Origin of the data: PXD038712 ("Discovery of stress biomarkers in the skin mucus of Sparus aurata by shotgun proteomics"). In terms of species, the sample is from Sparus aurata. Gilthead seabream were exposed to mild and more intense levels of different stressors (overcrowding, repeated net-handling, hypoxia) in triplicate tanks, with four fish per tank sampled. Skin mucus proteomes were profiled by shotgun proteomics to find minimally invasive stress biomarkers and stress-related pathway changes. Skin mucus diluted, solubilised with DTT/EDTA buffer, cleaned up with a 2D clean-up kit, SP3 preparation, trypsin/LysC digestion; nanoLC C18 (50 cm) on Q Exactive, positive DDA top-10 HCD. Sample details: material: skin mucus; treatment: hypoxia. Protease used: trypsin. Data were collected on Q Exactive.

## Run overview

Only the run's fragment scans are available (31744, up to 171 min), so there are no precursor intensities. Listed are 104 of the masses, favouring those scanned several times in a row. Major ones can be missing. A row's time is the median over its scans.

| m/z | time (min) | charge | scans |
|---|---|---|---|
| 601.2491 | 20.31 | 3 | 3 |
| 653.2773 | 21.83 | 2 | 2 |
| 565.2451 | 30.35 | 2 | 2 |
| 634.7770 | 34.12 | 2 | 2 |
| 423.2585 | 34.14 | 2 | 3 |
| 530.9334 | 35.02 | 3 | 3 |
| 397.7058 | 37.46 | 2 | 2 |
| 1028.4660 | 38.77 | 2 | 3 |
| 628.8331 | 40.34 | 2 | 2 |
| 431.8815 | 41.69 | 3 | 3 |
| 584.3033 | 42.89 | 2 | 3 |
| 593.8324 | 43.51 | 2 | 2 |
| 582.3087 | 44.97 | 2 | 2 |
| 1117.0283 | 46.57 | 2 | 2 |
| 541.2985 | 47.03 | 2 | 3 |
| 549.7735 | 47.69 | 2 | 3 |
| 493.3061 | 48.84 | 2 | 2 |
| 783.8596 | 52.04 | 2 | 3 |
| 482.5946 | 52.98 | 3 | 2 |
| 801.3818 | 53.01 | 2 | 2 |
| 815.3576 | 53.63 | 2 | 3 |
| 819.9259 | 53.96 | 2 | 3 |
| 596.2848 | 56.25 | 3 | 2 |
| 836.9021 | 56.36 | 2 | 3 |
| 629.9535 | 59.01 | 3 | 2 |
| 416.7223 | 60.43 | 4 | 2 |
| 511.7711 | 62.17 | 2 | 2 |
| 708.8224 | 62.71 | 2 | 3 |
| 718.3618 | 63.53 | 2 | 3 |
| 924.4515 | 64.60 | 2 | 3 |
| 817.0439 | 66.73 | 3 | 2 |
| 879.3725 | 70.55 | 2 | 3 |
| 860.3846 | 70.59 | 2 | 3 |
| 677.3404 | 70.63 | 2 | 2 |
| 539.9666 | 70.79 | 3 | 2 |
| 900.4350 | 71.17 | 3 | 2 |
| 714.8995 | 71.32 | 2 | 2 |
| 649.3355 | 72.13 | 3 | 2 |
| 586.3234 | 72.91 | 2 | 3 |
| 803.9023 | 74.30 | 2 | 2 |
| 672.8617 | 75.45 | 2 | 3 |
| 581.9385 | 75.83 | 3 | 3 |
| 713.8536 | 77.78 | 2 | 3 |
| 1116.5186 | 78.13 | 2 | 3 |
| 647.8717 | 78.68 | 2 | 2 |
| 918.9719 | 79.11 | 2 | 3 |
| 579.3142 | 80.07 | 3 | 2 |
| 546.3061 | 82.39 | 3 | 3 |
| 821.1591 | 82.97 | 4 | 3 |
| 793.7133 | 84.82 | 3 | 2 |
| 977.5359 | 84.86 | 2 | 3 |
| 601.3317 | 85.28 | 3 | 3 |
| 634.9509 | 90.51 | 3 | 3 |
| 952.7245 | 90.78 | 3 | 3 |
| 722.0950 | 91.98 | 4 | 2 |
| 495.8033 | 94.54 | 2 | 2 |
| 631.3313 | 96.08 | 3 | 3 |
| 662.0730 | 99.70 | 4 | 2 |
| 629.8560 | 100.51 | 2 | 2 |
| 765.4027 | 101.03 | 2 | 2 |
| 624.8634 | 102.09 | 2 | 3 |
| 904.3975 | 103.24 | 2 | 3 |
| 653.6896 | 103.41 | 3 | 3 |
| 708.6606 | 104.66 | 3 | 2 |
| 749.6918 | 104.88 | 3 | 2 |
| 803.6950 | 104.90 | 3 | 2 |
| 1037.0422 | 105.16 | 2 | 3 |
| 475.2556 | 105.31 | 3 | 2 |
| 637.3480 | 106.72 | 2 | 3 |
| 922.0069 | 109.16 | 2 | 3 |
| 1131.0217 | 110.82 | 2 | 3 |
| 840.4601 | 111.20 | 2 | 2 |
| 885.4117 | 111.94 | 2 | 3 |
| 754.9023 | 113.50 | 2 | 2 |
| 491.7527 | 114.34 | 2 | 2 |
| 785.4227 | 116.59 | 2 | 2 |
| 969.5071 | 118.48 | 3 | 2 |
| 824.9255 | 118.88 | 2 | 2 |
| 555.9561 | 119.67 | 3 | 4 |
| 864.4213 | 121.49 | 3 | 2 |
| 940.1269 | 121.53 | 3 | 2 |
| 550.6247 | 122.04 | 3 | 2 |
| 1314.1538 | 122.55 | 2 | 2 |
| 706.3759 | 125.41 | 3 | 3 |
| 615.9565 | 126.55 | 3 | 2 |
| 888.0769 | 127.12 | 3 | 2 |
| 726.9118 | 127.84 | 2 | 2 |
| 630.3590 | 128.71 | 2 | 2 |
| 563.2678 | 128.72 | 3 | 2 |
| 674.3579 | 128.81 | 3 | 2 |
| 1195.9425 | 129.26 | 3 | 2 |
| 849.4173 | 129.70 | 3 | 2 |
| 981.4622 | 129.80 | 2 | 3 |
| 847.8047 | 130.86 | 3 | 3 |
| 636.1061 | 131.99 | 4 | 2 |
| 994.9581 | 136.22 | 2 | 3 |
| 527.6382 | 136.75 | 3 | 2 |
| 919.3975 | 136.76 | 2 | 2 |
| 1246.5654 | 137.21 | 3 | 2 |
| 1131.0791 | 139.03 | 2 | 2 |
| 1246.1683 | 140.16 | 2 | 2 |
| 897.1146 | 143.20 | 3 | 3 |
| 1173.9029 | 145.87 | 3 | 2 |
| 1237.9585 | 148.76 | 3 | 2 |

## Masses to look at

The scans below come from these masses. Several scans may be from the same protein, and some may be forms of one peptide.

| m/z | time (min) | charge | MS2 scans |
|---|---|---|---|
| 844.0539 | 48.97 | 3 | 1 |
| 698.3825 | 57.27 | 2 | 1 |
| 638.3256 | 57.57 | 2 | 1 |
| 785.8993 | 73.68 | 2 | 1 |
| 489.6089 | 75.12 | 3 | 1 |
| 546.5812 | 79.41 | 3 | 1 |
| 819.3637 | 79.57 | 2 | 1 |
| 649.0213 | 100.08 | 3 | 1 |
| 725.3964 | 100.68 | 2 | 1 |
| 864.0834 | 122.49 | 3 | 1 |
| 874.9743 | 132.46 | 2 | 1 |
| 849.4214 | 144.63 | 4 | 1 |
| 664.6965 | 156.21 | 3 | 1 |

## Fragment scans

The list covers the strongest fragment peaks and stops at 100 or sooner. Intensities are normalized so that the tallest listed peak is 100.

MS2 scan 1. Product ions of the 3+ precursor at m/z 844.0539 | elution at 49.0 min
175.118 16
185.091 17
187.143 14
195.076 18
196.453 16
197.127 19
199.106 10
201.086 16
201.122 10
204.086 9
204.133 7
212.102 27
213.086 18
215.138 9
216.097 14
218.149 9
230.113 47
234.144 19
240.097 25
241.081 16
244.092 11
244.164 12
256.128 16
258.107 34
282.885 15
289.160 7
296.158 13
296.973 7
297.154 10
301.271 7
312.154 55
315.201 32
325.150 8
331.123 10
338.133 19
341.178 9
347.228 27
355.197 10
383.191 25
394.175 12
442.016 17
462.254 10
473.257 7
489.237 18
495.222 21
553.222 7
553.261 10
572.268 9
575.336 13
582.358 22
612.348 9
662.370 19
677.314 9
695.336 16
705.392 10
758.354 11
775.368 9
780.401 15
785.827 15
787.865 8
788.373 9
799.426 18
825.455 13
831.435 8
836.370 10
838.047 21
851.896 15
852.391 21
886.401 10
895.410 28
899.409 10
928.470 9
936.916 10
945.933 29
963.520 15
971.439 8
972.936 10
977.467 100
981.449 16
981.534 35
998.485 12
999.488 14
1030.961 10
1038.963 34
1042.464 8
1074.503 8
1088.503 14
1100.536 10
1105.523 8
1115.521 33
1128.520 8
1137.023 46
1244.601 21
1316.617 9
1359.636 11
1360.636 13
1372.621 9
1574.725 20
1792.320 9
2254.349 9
ID: QEPVDATSGASQDSTQEHSLDLSK
ID confidence: 99%
Source protein: Castor zinc finger 1 (CASZ1, A0A671V1V6)
Ion assignments:
mz,ion
216.097,int(SGA)
230.113,a2
234.144,y2
240.097,b2-18
241.081,b2-17
258.107,b2
312.154,int(PVD)
331.123,int(SQD)
338.133,b3-17
347.228,y3
383.191,int(PVDA)
462.254,y4
575.336,y5
662.370,y6
758.354,y22^3
787.865,y14^2
788.373,y14^2 M+1
799.426,y7
838.047,p-18^3
851.896,y16^2
852.391,y16^2 M+1
886.401,y17-18^2
895.410,y17^2
928.470,y8
945.933,y18^2
972.936,y19-17^2
981.449,y19^2
1038.963,y20^2
1088.503,y21^2
1128.520,y22-17^2
1137.023,y22^2
1244.601,y11
1359.636,y12
1360.636,y12 M+1
1574.725,y14

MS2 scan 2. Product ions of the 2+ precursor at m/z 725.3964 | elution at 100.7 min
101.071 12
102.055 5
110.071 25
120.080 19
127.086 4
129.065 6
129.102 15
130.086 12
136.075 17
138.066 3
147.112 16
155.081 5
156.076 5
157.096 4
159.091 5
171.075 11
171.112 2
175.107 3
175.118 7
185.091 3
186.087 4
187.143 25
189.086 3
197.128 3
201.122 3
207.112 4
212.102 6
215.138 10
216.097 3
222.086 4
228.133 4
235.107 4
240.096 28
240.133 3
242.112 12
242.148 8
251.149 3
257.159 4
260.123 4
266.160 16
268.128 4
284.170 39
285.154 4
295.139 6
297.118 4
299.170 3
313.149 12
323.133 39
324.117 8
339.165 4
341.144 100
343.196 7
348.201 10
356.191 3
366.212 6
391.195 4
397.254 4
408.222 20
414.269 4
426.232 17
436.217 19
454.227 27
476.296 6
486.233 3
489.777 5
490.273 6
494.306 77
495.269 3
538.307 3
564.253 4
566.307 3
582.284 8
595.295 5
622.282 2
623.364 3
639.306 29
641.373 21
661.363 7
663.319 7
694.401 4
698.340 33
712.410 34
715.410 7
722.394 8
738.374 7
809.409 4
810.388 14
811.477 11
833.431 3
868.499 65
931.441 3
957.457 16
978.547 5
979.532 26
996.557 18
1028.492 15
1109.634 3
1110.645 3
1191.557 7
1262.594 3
ID: [Gln->pyro-Glu]-QQTLQGVAFPLHK
ID confidence: 99%
Source protein: Twinfilin-1 (TWF1, A0A671YCK4)
Ion assignments:
mz,ion
101.071,immonium Q
110.071,immonium H
120.080,immonium F
129.102,y1-18
130.086,y1-17
147.112,y1
157.096,int(GV)
171.112,int(VA)
186.087,int(QG)
187.143,int(TL-28)
197.128,int(TL-18)
212.102,a2
215.138,int(TL)
222.086,b2-18
228.133,int(GVA)
240.096,b2
242.148,int(LQ)
251.149,int(LH)
266.160,y2-18
284.170,y2
285.154,int(QGV)
299.170,int(LQG)
313.149,a3
323.133,b3-18
324.117,b3-17
341.144,b3
343.196,int(QTL)
348.201,int(PLH)
356.191,int(QGVA)
397.254,y3
426.232,a4
436.217,b4-18
454.227,b4
476.296,y4-18
490.273,y9-17^2
494.306,y4
495.269,int(FPLH)
582.284,b5
622.282,b6-17
639.306,b6
641.373,y5
661.363,y12-17^2
712.410,y6
738.374,b7
809.409,b8
811.477,y7
868.499,y8
979.532,y9-17
996.557,y9
1109.634,y10
1110.645,y10 M+1
Probable second peptide in the scan: TSAYAFFVQTC[Carbamidomethyl]R, charge 2, m/z 725.84; its peaks: y1 175.118, b2 189.086, b3 260.123, y4 564.253, y5 663.319, y6 810.388, y7 957.457, y8 1028.492, y9 1191.557, y10 1262.594

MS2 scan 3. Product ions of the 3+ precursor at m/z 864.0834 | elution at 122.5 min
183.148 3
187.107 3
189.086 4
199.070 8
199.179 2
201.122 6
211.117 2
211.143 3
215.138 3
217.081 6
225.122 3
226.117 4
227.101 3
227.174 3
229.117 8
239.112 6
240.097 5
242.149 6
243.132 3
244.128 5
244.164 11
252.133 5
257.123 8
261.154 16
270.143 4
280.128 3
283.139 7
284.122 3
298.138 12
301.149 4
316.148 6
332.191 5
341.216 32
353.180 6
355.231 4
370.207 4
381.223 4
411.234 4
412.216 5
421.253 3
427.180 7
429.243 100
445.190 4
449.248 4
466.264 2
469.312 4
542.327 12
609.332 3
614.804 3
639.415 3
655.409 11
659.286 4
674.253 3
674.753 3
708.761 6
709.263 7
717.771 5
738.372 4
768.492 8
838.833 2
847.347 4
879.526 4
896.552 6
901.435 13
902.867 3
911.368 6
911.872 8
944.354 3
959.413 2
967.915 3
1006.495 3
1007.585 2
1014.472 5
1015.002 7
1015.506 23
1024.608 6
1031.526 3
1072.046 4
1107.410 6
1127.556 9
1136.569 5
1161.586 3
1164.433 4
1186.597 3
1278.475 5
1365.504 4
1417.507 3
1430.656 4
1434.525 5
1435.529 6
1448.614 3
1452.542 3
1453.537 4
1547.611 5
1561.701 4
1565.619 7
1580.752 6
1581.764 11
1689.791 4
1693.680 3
ID: YGPGFHSDMDGNSSIQQILIPANK as its M+1 isotope
ID confidence: 90%
Ion assignments:
mz,ion
183.148,int(IP-28)
199.179,int(IL-28)
201.122,int(SI)
211.143,int(IP)
227.174,int(IL)
242.149,int(IQ)
244.128,y2-17
257.123,int(QQ)
261.154,y2
283.139,int(PAN)
332.191,y3
355.231,int(QIL)
370.207,int(IQQ)
411.234,y4-18
412.216,y4-17
429.243,y4
542.327,y5
655.409,y6
659.286,b6
674.253,b13-18^2
674.753,b13-18^2 M+1
717.771,b14-18^2
768.492,y7
838.833,b16-17^2
847.347,b16^2
879.526,y8-17
896.552,y8
902.867,b17-17^2
911.368,b17^2
911.872,b17^2 M+1
967.915,b18^2
1007.585,y9-17
1024.608,y9
1107.410,b10
1164.433,b11
1278.475,b12
1365.504,b13
1434.525,b14-18
1435.529,b14-18 M+1
1452.542,b14
1453.537,b14 M+1
1547.611,b15-18
1565.619,b15
1693.680,b16
Probable second peptide in the scan: KLEIDNGDELTSDFLYEEVHPK, charge 3, m/z 864.42; its peaks: y2 244.164, y3 381.223, y5 609.332, y6 738.372, y7 901.435, b9 1014.472, b10 1127.556, y9 1161.586, b13 1430.656

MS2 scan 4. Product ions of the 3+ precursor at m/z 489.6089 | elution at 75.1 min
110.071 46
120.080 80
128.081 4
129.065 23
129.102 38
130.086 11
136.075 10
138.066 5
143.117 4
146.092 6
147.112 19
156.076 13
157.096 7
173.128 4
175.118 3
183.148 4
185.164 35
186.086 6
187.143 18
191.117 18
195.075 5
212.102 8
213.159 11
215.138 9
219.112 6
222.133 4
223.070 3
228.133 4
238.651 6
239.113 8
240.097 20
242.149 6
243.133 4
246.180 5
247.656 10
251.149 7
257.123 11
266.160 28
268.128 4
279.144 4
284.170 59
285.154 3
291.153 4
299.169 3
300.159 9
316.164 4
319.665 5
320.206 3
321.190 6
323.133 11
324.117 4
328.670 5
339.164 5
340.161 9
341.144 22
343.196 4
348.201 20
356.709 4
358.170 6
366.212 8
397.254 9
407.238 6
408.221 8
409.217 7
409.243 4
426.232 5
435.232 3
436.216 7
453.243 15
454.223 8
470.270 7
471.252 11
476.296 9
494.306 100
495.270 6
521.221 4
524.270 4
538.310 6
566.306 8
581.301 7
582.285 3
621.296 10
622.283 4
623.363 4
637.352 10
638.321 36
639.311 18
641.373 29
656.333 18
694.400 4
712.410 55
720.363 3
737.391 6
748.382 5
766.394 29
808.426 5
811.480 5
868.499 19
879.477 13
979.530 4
Against scan 2, the neutral mass is about 17.03 Da heavier. Recurring here: that scan's y1, y2, y3, y4, y5, y6, y7 and y8. Moved by the same mass: scan 2's b2 to 257.123, b3 to 358.170, b4 to 471.252, b6 to 656.333.
ID: QQTLQGVAFPLHK
ID confidence: 99%
Source protein: Twinfilin-1 (TWF1, A0A671YCK4)
Ion assignments:
mz,ion
110.071,immonium H
120.080,immonium F
129.102,y1-18
130.086,y1-17
147.112,y1
157.096,int(GV)
186.086,int(QG)
187.143,int(TL-28)
191.117,int(AF-28)
215.138,int(TL)
219.112,int(AF)
228.133,int(GVA)
239.113,b2-18
240.097,b2-17
242.149,int(LQ)
247.656,y4^2
251.149,int(LH)
257.123,b2
266.160,y2-18
284.170,y2
285.154,int(QGV)
299.169,int(LQG)
316.164,int(AFP)
321.190,y5^2
340.161,b3-18
341.144,b3-17
343.196,int(QTL)
348.201,int(PLH)
356.709,y6^2
358.170,b3
397.254,y3
453.243,b4-18
454.223,b4-17
471.252,b4
476.296,y4-18
494.306,y4
495.270,int(FPLH)
581.301,b5-18
582.285,b5-17
638.321,b6-18
639.311,b6-17
641.373,y5
656.333,b6
712.410,y6
737.391,b7-18
808.426,b8-18
811.480,y7
868.499,y8
979.530,y9-17
Probable second peptide in the scan: VLELDYVK, charge 2, m/z 489.78; its peaks: b2 213.159, y2 246.180, y3 409.243, y4 524.270, y5 637.352, y6 766.394, y7 879.477

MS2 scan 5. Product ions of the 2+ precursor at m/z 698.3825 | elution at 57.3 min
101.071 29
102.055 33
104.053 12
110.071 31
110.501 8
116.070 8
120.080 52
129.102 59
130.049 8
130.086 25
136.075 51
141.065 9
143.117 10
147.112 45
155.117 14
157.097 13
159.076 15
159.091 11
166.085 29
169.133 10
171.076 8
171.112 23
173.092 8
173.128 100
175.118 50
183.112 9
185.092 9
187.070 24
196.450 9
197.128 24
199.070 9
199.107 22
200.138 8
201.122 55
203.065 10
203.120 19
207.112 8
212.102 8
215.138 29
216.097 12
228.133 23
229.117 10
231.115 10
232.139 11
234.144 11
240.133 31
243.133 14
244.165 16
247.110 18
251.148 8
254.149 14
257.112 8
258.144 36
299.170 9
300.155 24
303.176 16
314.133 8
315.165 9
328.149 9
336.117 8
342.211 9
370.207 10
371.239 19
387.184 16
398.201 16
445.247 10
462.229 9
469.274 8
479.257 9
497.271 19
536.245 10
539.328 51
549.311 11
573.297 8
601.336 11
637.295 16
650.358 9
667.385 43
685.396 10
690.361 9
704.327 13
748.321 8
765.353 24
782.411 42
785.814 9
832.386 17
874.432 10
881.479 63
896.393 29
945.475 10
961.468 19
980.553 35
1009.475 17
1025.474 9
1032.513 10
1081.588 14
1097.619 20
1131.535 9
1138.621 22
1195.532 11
ID: GSLGTVVDQPAPVR
ID confidence: 99%
Source protein: Cystatin fetuin-B-type domain-containing protein (A0A671VS17)
Ion assignments:
mz,ion
101.071,immonium Q
175.118,y1
240.133,b3-18
258.144,b3
315.165,b4
371.239,y3
398.201,b5-18
497.271,b6-18
539.328,y5
650.358,y6-17
667.385,y6
782.411,y7
881.479,y8
980.553,y9
1081.588,y10
1138.621,y11

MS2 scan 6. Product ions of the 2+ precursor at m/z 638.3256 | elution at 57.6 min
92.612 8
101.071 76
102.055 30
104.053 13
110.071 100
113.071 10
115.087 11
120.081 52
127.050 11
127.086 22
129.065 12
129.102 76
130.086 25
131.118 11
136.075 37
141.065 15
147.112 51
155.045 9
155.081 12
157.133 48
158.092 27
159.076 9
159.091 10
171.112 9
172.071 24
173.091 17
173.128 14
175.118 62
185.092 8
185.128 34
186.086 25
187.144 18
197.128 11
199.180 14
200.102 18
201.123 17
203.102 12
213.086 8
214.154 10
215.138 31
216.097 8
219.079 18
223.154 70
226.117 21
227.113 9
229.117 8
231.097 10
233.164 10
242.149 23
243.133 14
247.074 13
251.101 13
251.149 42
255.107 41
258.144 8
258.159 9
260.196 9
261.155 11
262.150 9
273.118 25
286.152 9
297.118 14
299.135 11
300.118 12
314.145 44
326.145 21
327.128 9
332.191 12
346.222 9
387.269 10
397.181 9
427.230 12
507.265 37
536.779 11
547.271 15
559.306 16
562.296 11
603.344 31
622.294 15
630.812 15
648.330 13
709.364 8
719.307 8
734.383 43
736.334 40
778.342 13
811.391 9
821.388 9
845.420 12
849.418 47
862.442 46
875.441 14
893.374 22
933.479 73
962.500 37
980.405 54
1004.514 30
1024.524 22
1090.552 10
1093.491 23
ID: NAQLINDGFQR
ID confidence: 99%
Source protein: Castor zinc finger 1 (CASZ1, A0A671V1V6)
Ion assignments:
mz,ion
101.071,immonium Q
120.081,immonium F
158.092,a2
175.118,y1
186.086,b2
286.152,a3
297.118,b3-17
314.145,b3
427.230,b4
507.265,y4
536.779,y9-18^2
622.294,y5
719.307,y6-17
736.334,y6
849.418,y7
962.500,y8
1090.552,y9

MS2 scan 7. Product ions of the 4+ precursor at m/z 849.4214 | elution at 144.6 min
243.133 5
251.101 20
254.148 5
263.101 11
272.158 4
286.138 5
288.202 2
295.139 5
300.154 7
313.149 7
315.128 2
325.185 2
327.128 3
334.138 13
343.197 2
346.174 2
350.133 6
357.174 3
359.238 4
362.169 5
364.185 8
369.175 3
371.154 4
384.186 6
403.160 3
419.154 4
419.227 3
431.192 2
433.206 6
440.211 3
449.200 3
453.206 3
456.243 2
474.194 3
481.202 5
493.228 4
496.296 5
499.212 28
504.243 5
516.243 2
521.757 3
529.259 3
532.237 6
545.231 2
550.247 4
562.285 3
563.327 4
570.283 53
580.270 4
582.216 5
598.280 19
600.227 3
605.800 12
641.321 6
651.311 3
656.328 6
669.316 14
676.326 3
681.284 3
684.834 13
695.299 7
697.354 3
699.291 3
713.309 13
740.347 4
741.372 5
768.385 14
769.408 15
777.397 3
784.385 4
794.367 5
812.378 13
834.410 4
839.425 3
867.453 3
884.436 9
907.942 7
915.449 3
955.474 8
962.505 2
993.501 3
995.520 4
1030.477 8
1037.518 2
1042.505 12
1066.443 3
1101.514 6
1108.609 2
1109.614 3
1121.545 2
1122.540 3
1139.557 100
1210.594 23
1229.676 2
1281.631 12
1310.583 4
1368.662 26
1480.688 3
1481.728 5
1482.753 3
ID: unidentified

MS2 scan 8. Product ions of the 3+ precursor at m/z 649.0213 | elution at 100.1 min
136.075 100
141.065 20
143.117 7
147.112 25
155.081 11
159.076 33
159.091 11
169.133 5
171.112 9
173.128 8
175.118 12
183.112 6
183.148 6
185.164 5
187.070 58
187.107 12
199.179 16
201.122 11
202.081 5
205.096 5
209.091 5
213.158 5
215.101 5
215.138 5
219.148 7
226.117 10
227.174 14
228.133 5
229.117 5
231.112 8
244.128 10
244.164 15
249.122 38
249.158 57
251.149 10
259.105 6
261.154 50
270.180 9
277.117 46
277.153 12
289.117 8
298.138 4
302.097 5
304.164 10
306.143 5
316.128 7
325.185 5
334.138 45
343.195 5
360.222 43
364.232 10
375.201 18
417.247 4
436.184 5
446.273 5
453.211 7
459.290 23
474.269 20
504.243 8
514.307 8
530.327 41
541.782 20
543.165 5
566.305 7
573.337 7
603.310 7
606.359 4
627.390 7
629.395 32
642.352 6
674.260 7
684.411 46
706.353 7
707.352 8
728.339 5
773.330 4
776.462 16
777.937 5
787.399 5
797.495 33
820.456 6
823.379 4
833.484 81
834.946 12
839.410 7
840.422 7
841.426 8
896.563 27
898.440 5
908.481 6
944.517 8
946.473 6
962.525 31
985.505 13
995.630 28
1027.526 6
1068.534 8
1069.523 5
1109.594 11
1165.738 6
ID: YLDGEDSGIVVIGINRPK
ID confidence: 90%
Source protein: AU RNA binding protein/enoyl-CoA hydratase (AUH, A0A671Y2S1)
Ion assignments:
mz,ion
136.075,immonium Y
147.112,y1
244.164,y2
249.158,a2
270.180,int(GIV)
277.153,b2
302.097,int(DGE)
514.307,y4
627.390,y5
684.411,y6
797.495,y7
834.946,y16^2
896.563,y8
995.630,y9
1165.738,y11

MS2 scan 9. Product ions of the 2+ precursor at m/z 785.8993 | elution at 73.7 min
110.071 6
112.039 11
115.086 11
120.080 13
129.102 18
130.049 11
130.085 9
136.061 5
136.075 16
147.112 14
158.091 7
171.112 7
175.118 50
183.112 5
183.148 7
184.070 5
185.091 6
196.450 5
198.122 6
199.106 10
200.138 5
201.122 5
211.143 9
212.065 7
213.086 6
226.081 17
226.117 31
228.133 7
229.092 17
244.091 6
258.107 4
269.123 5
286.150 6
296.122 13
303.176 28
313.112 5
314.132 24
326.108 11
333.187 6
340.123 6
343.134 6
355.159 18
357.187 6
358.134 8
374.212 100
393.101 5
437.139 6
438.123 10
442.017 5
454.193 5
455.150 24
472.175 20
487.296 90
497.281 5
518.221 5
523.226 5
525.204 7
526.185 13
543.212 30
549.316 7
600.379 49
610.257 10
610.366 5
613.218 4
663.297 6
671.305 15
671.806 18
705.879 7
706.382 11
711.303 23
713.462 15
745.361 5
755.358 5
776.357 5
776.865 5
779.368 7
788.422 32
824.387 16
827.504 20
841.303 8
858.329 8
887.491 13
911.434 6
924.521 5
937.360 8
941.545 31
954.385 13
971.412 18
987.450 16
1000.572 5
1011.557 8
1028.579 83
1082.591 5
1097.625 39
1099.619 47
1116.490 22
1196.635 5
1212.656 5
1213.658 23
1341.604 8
ID: [Acetyl]-SNNNASNNLIIAQR
ID confidence: 99%
Source protein: Guanine nucleotide-binding protein subunit gamma (si:ch211-286b5.5, A0A671TKW1)
Ion assignments:
mz,ion
130.049,b1
158.091,y1-17
175.118,y1
226.081,b2-18
229.092,int(NN)
244.091,b2
286.150,y2-17
303.176,y2
340.123,b3-18
343.134,int(NNN)
357.187,y3-17
358.134,b3
374.212,y3
455.150,b4-17
472.175,b4
487.296,y4
525.204,b5-18
526.185,b5-17
543.212,b5
600.379,y5
613.218,b6-17
713.462,y6
827.504,y7
841.303,b8-17
858.329,b8
924.521,y8-17
941.545,y8
954.385,b9-17
971.412,b9
1011.557,y9-17
1028.579,y9
1082.591,y10-17
1099.619,y10
1196.635,y11-17
1213.658,y11
Probable second peptide in the scan: LNPQEYLTSTSC[Carbamidomethyl]R, charge 2, m/z 784.87; its peaks: b2 228.133, y4 523.226, y5 610.257, y6 711.303, y7 824.387, y8 987.450, y9 1116.490, y11 1341.604

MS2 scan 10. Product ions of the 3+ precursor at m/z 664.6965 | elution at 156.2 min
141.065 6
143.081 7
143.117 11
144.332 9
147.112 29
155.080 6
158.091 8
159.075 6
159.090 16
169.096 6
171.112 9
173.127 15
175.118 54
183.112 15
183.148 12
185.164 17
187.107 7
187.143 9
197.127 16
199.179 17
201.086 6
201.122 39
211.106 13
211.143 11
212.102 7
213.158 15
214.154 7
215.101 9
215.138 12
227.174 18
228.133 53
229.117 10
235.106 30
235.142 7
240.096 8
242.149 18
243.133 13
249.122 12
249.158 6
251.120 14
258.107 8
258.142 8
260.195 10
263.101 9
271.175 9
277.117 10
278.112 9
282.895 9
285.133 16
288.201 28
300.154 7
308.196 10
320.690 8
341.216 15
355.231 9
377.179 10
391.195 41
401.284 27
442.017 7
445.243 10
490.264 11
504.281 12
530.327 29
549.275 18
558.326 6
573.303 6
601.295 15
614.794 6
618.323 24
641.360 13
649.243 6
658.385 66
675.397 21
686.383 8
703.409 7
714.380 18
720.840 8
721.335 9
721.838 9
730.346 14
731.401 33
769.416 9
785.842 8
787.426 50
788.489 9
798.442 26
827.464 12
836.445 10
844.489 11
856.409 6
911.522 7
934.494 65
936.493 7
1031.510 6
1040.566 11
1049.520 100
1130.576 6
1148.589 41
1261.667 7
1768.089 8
ID: LNYVQLLVDFEQELIR
ID confidence: 99%
Source protein: Twinfilin-1 (TWF1, A0A671YCK4)
Ion assignments:
mz,ion
158.091,y1-17
175.118,y1
185.164,int(LV-28)
187.107,int(VD-28)
199.179,int(LL-28)
211.106,b2-17
213.158,int(LV)
214.154,int(QL-28)
215.101,int(VD)
215.138,int(EL-28)
227.174,int(LL)
228.133,b2
235.106,int(DF-28)
240.096,int(EQ-18)
242.149,int(QL)
243.133,int(EL)
249.122,int(FE-28)
258.107,int(EQ)
263.101,int(DF)
271.175,y2-17
277.117,int(FE)
278.112,int(NY)
288.201,y2
320.690,y5-18^2
341.216,int(VQL)
355.231,int(QLL)
377.179,int(NYV)
391.195,b3
401.284,y3
490.264,b4
504.281,int(YVQL)
530.327,y4
601.295,b5-17
618.323,b5
641.360,y5-17
658.385,y5
703.409,a6
714.380,b6-17
731.401,b6
769.416,y6-18
787.426,y6
827.464,b7-17
844.489,b7
934.494,y7
1031.510,y8-18
1040.566,b9-18
1049.520,y8
1130.576,y9-18
1148.589,y9
1261.667,y10

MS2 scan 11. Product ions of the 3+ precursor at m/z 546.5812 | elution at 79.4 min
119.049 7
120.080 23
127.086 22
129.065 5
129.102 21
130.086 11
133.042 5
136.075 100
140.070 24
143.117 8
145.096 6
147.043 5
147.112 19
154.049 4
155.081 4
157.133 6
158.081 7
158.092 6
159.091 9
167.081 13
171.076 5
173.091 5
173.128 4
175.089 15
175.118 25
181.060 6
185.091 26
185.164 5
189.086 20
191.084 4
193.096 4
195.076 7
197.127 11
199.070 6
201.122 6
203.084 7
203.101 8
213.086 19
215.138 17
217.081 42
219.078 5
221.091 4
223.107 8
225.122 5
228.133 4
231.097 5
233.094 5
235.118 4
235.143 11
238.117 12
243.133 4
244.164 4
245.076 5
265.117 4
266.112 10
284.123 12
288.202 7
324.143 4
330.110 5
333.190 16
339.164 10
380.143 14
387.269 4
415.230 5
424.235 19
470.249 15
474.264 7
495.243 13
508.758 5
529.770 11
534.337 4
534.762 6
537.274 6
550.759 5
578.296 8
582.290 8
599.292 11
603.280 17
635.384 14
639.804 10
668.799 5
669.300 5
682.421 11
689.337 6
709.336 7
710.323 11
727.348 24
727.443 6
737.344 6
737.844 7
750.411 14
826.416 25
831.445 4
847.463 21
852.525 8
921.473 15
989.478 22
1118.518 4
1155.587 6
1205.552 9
ID: ETAMSEYVQEHWK
ID confidence: 99%
Source protein: Lipoxygenase domain-containing protein (LOC115591220, A0A671X7N0)
Ion assignments:
mz,ion
129.102,y1-18
130.086,y1-17
136.075,immonium Y
147.112,y1
159.091,immonium W
203.101,a2
213.086,b2-18
231.097,b2
284.123,b3-18
333.190,y2
380.143,int(SEY)
470.249,y3
495.243,y7^2
550.759,y8-18^2
599.292,y4
603.280,y9^2
668.799,y10^2
669.300,y10^2 M+1
709.336,y5-18
710.323,y5-17
727.348,y5
826.416,y6
989.478,y7
1118.518,y8
1205.552,y9

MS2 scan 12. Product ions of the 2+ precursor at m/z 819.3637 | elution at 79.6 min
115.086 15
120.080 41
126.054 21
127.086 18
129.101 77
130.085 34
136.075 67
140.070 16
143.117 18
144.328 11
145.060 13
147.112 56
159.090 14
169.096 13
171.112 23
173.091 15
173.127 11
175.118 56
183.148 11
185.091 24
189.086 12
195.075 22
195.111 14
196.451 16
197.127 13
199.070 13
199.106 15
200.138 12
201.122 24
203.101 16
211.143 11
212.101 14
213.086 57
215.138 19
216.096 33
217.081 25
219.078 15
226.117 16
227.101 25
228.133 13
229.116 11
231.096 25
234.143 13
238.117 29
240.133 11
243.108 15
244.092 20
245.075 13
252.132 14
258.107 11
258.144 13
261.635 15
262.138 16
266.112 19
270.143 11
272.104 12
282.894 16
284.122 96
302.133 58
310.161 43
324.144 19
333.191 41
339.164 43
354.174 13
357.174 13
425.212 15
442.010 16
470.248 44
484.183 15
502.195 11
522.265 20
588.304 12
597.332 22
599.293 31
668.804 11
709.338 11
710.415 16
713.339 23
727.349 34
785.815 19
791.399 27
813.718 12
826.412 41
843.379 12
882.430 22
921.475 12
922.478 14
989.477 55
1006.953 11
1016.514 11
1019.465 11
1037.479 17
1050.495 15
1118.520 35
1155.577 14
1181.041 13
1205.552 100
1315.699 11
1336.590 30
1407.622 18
Same neutral mass as scan 11, in a different charge state and at about the same time. Recurring here: that scan's y3, y4, y5, y6, y7, y8, y9 and y10^2.
ID: ETAMSEYVQEHWK
ID confidence: 99%
Source protein: Lipoxygenase domain-containing protein (LOC115591220, A0A671X7N0)
Ion assignments:
mz,ion
129.101,y1-18
130.085,y1-17
136.075,immonium Y
147.112,y1
159.090,immonium W
203.101,a2
213.086,b2-18
231.096,b2
284.122,b3-18
302.133,b3
333.191,y2
339.164,int(VQE-18)
357.174,int(VQE)
470.248,y3
502.195,b5-18
599.293,y4
668.804,y10^2
709.338,y5-18
727.349,y5
826.412,y6
989.477,y7
1118.520,y8
1205.552,y9
1336.590,y10
1407.622,y11

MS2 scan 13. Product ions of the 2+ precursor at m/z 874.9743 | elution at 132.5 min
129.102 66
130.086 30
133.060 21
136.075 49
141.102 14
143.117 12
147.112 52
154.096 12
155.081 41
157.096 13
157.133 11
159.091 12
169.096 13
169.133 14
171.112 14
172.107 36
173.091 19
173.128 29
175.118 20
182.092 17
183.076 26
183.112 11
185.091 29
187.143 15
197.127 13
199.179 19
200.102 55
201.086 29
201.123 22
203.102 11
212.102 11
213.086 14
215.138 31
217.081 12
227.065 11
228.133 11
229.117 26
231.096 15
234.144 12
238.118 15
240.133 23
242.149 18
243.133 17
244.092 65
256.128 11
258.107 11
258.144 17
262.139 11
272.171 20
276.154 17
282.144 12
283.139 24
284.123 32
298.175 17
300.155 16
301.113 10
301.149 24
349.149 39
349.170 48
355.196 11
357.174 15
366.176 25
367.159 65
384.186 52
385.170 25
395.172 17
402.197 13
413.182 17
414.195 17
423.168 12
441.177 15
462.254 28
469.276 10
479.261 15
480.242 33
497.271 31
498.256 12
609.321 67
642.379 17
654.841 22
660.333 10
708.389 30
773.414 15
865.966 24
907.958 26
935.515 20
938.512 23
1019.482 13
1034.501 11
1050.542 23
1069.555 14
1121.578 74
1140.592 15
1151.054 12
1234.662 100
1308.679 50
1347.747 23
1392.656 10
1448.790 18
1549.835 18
ID: QATTIIADNIVFLSDK
ID confidence: 99%
Source protein: Single-stranded DNA-binding protein (SSBP1, A0A671XC38)
Ion assignments:
mz,ion
129.102,y1-18
130.086,y1-17
147.112,y1
172.107,a2
182.092,b2-18
183.076,b2-17
200.102,b2
262.139,y2
283.139,b3-18
284.123,b3-17
300.155,int(IAD)
301.113,int(ADN)
301.149,b3
349.170,y3
384.186,b4-18
385.170,b4-17
402.197,b4
414.195,int(IADN)
462.254,y4
497.271,b5-18
498.256,b5-17
609.321,y5
708.389,y6
865.966,p-18^2
935.515,y8
1050.542,y9
1121.578,y10
1234.662,y11
1347.747,y12
1448.790,y13
1549.835,y14

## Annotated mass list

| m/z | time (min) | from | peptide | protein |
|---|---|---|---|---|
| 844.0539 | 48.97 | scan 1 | QEPVDATSGASQDSTQEHSLDLSK | CASZ1 |
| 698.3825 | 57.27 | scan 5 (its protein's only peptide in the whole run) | GSLGTVVDQPAPVR | Cystatin fetuin-B-type domain-containing protein (A0A671VS17) (rests on one peptide) |
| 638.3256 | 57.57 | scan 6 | NAQLINDGFQR | CASZ1 |
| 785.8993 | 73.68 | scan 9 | [Acetyl]-SNNNASNNLIIAQR | si:ch211-286b5.5 |
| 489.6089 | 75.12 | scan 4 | QQTLQGVAFPLHK | TWF1 |
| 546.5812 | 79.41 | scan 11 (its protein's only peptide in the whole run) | ETAMSEYVQEHWK | Lipoxygenase domain-containing protein (A0A671X7N0) (rests on one peptide) |
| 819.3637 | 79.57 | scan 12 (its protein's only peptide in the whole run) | ETAMSEYVQEHWK | Lipoxygenase domain-containing protein (A0A671X7N0) (rests on one peptide) |
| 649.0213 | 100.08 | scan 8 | YLDGEDSGIVVIGINRPK | AUH |
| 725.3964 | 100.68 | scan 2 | [Gln->pyro-Glu]-QQTLQGVAFPLHK | TWF1 |
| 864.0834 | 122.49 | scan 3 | YGPGFHSDMDGNSSIQQILIPANK as its M+1 isotope | - |
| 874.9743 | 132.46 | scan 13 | QATTIIADNIVFLSDK | SSBP1 |
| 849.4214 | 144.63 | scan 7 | unassigned | - |
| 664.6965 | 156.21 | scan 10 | LNYVQLLVDFEQELIR | TWF1 |

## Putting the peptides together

- Scans 1 and 6: 2 peptides of Castor zinc finger 1 (CASZ1, A0A671V1V6). These scans cover residues 641-651 and 982-1005 of its 2029 residues.
- Scans 2, 4 and 10: 2 peptides of Twinfilin-1 (TWF1, A0A671YCK4). These scans cover residues 173-185 and 199-214 of its 350 residues.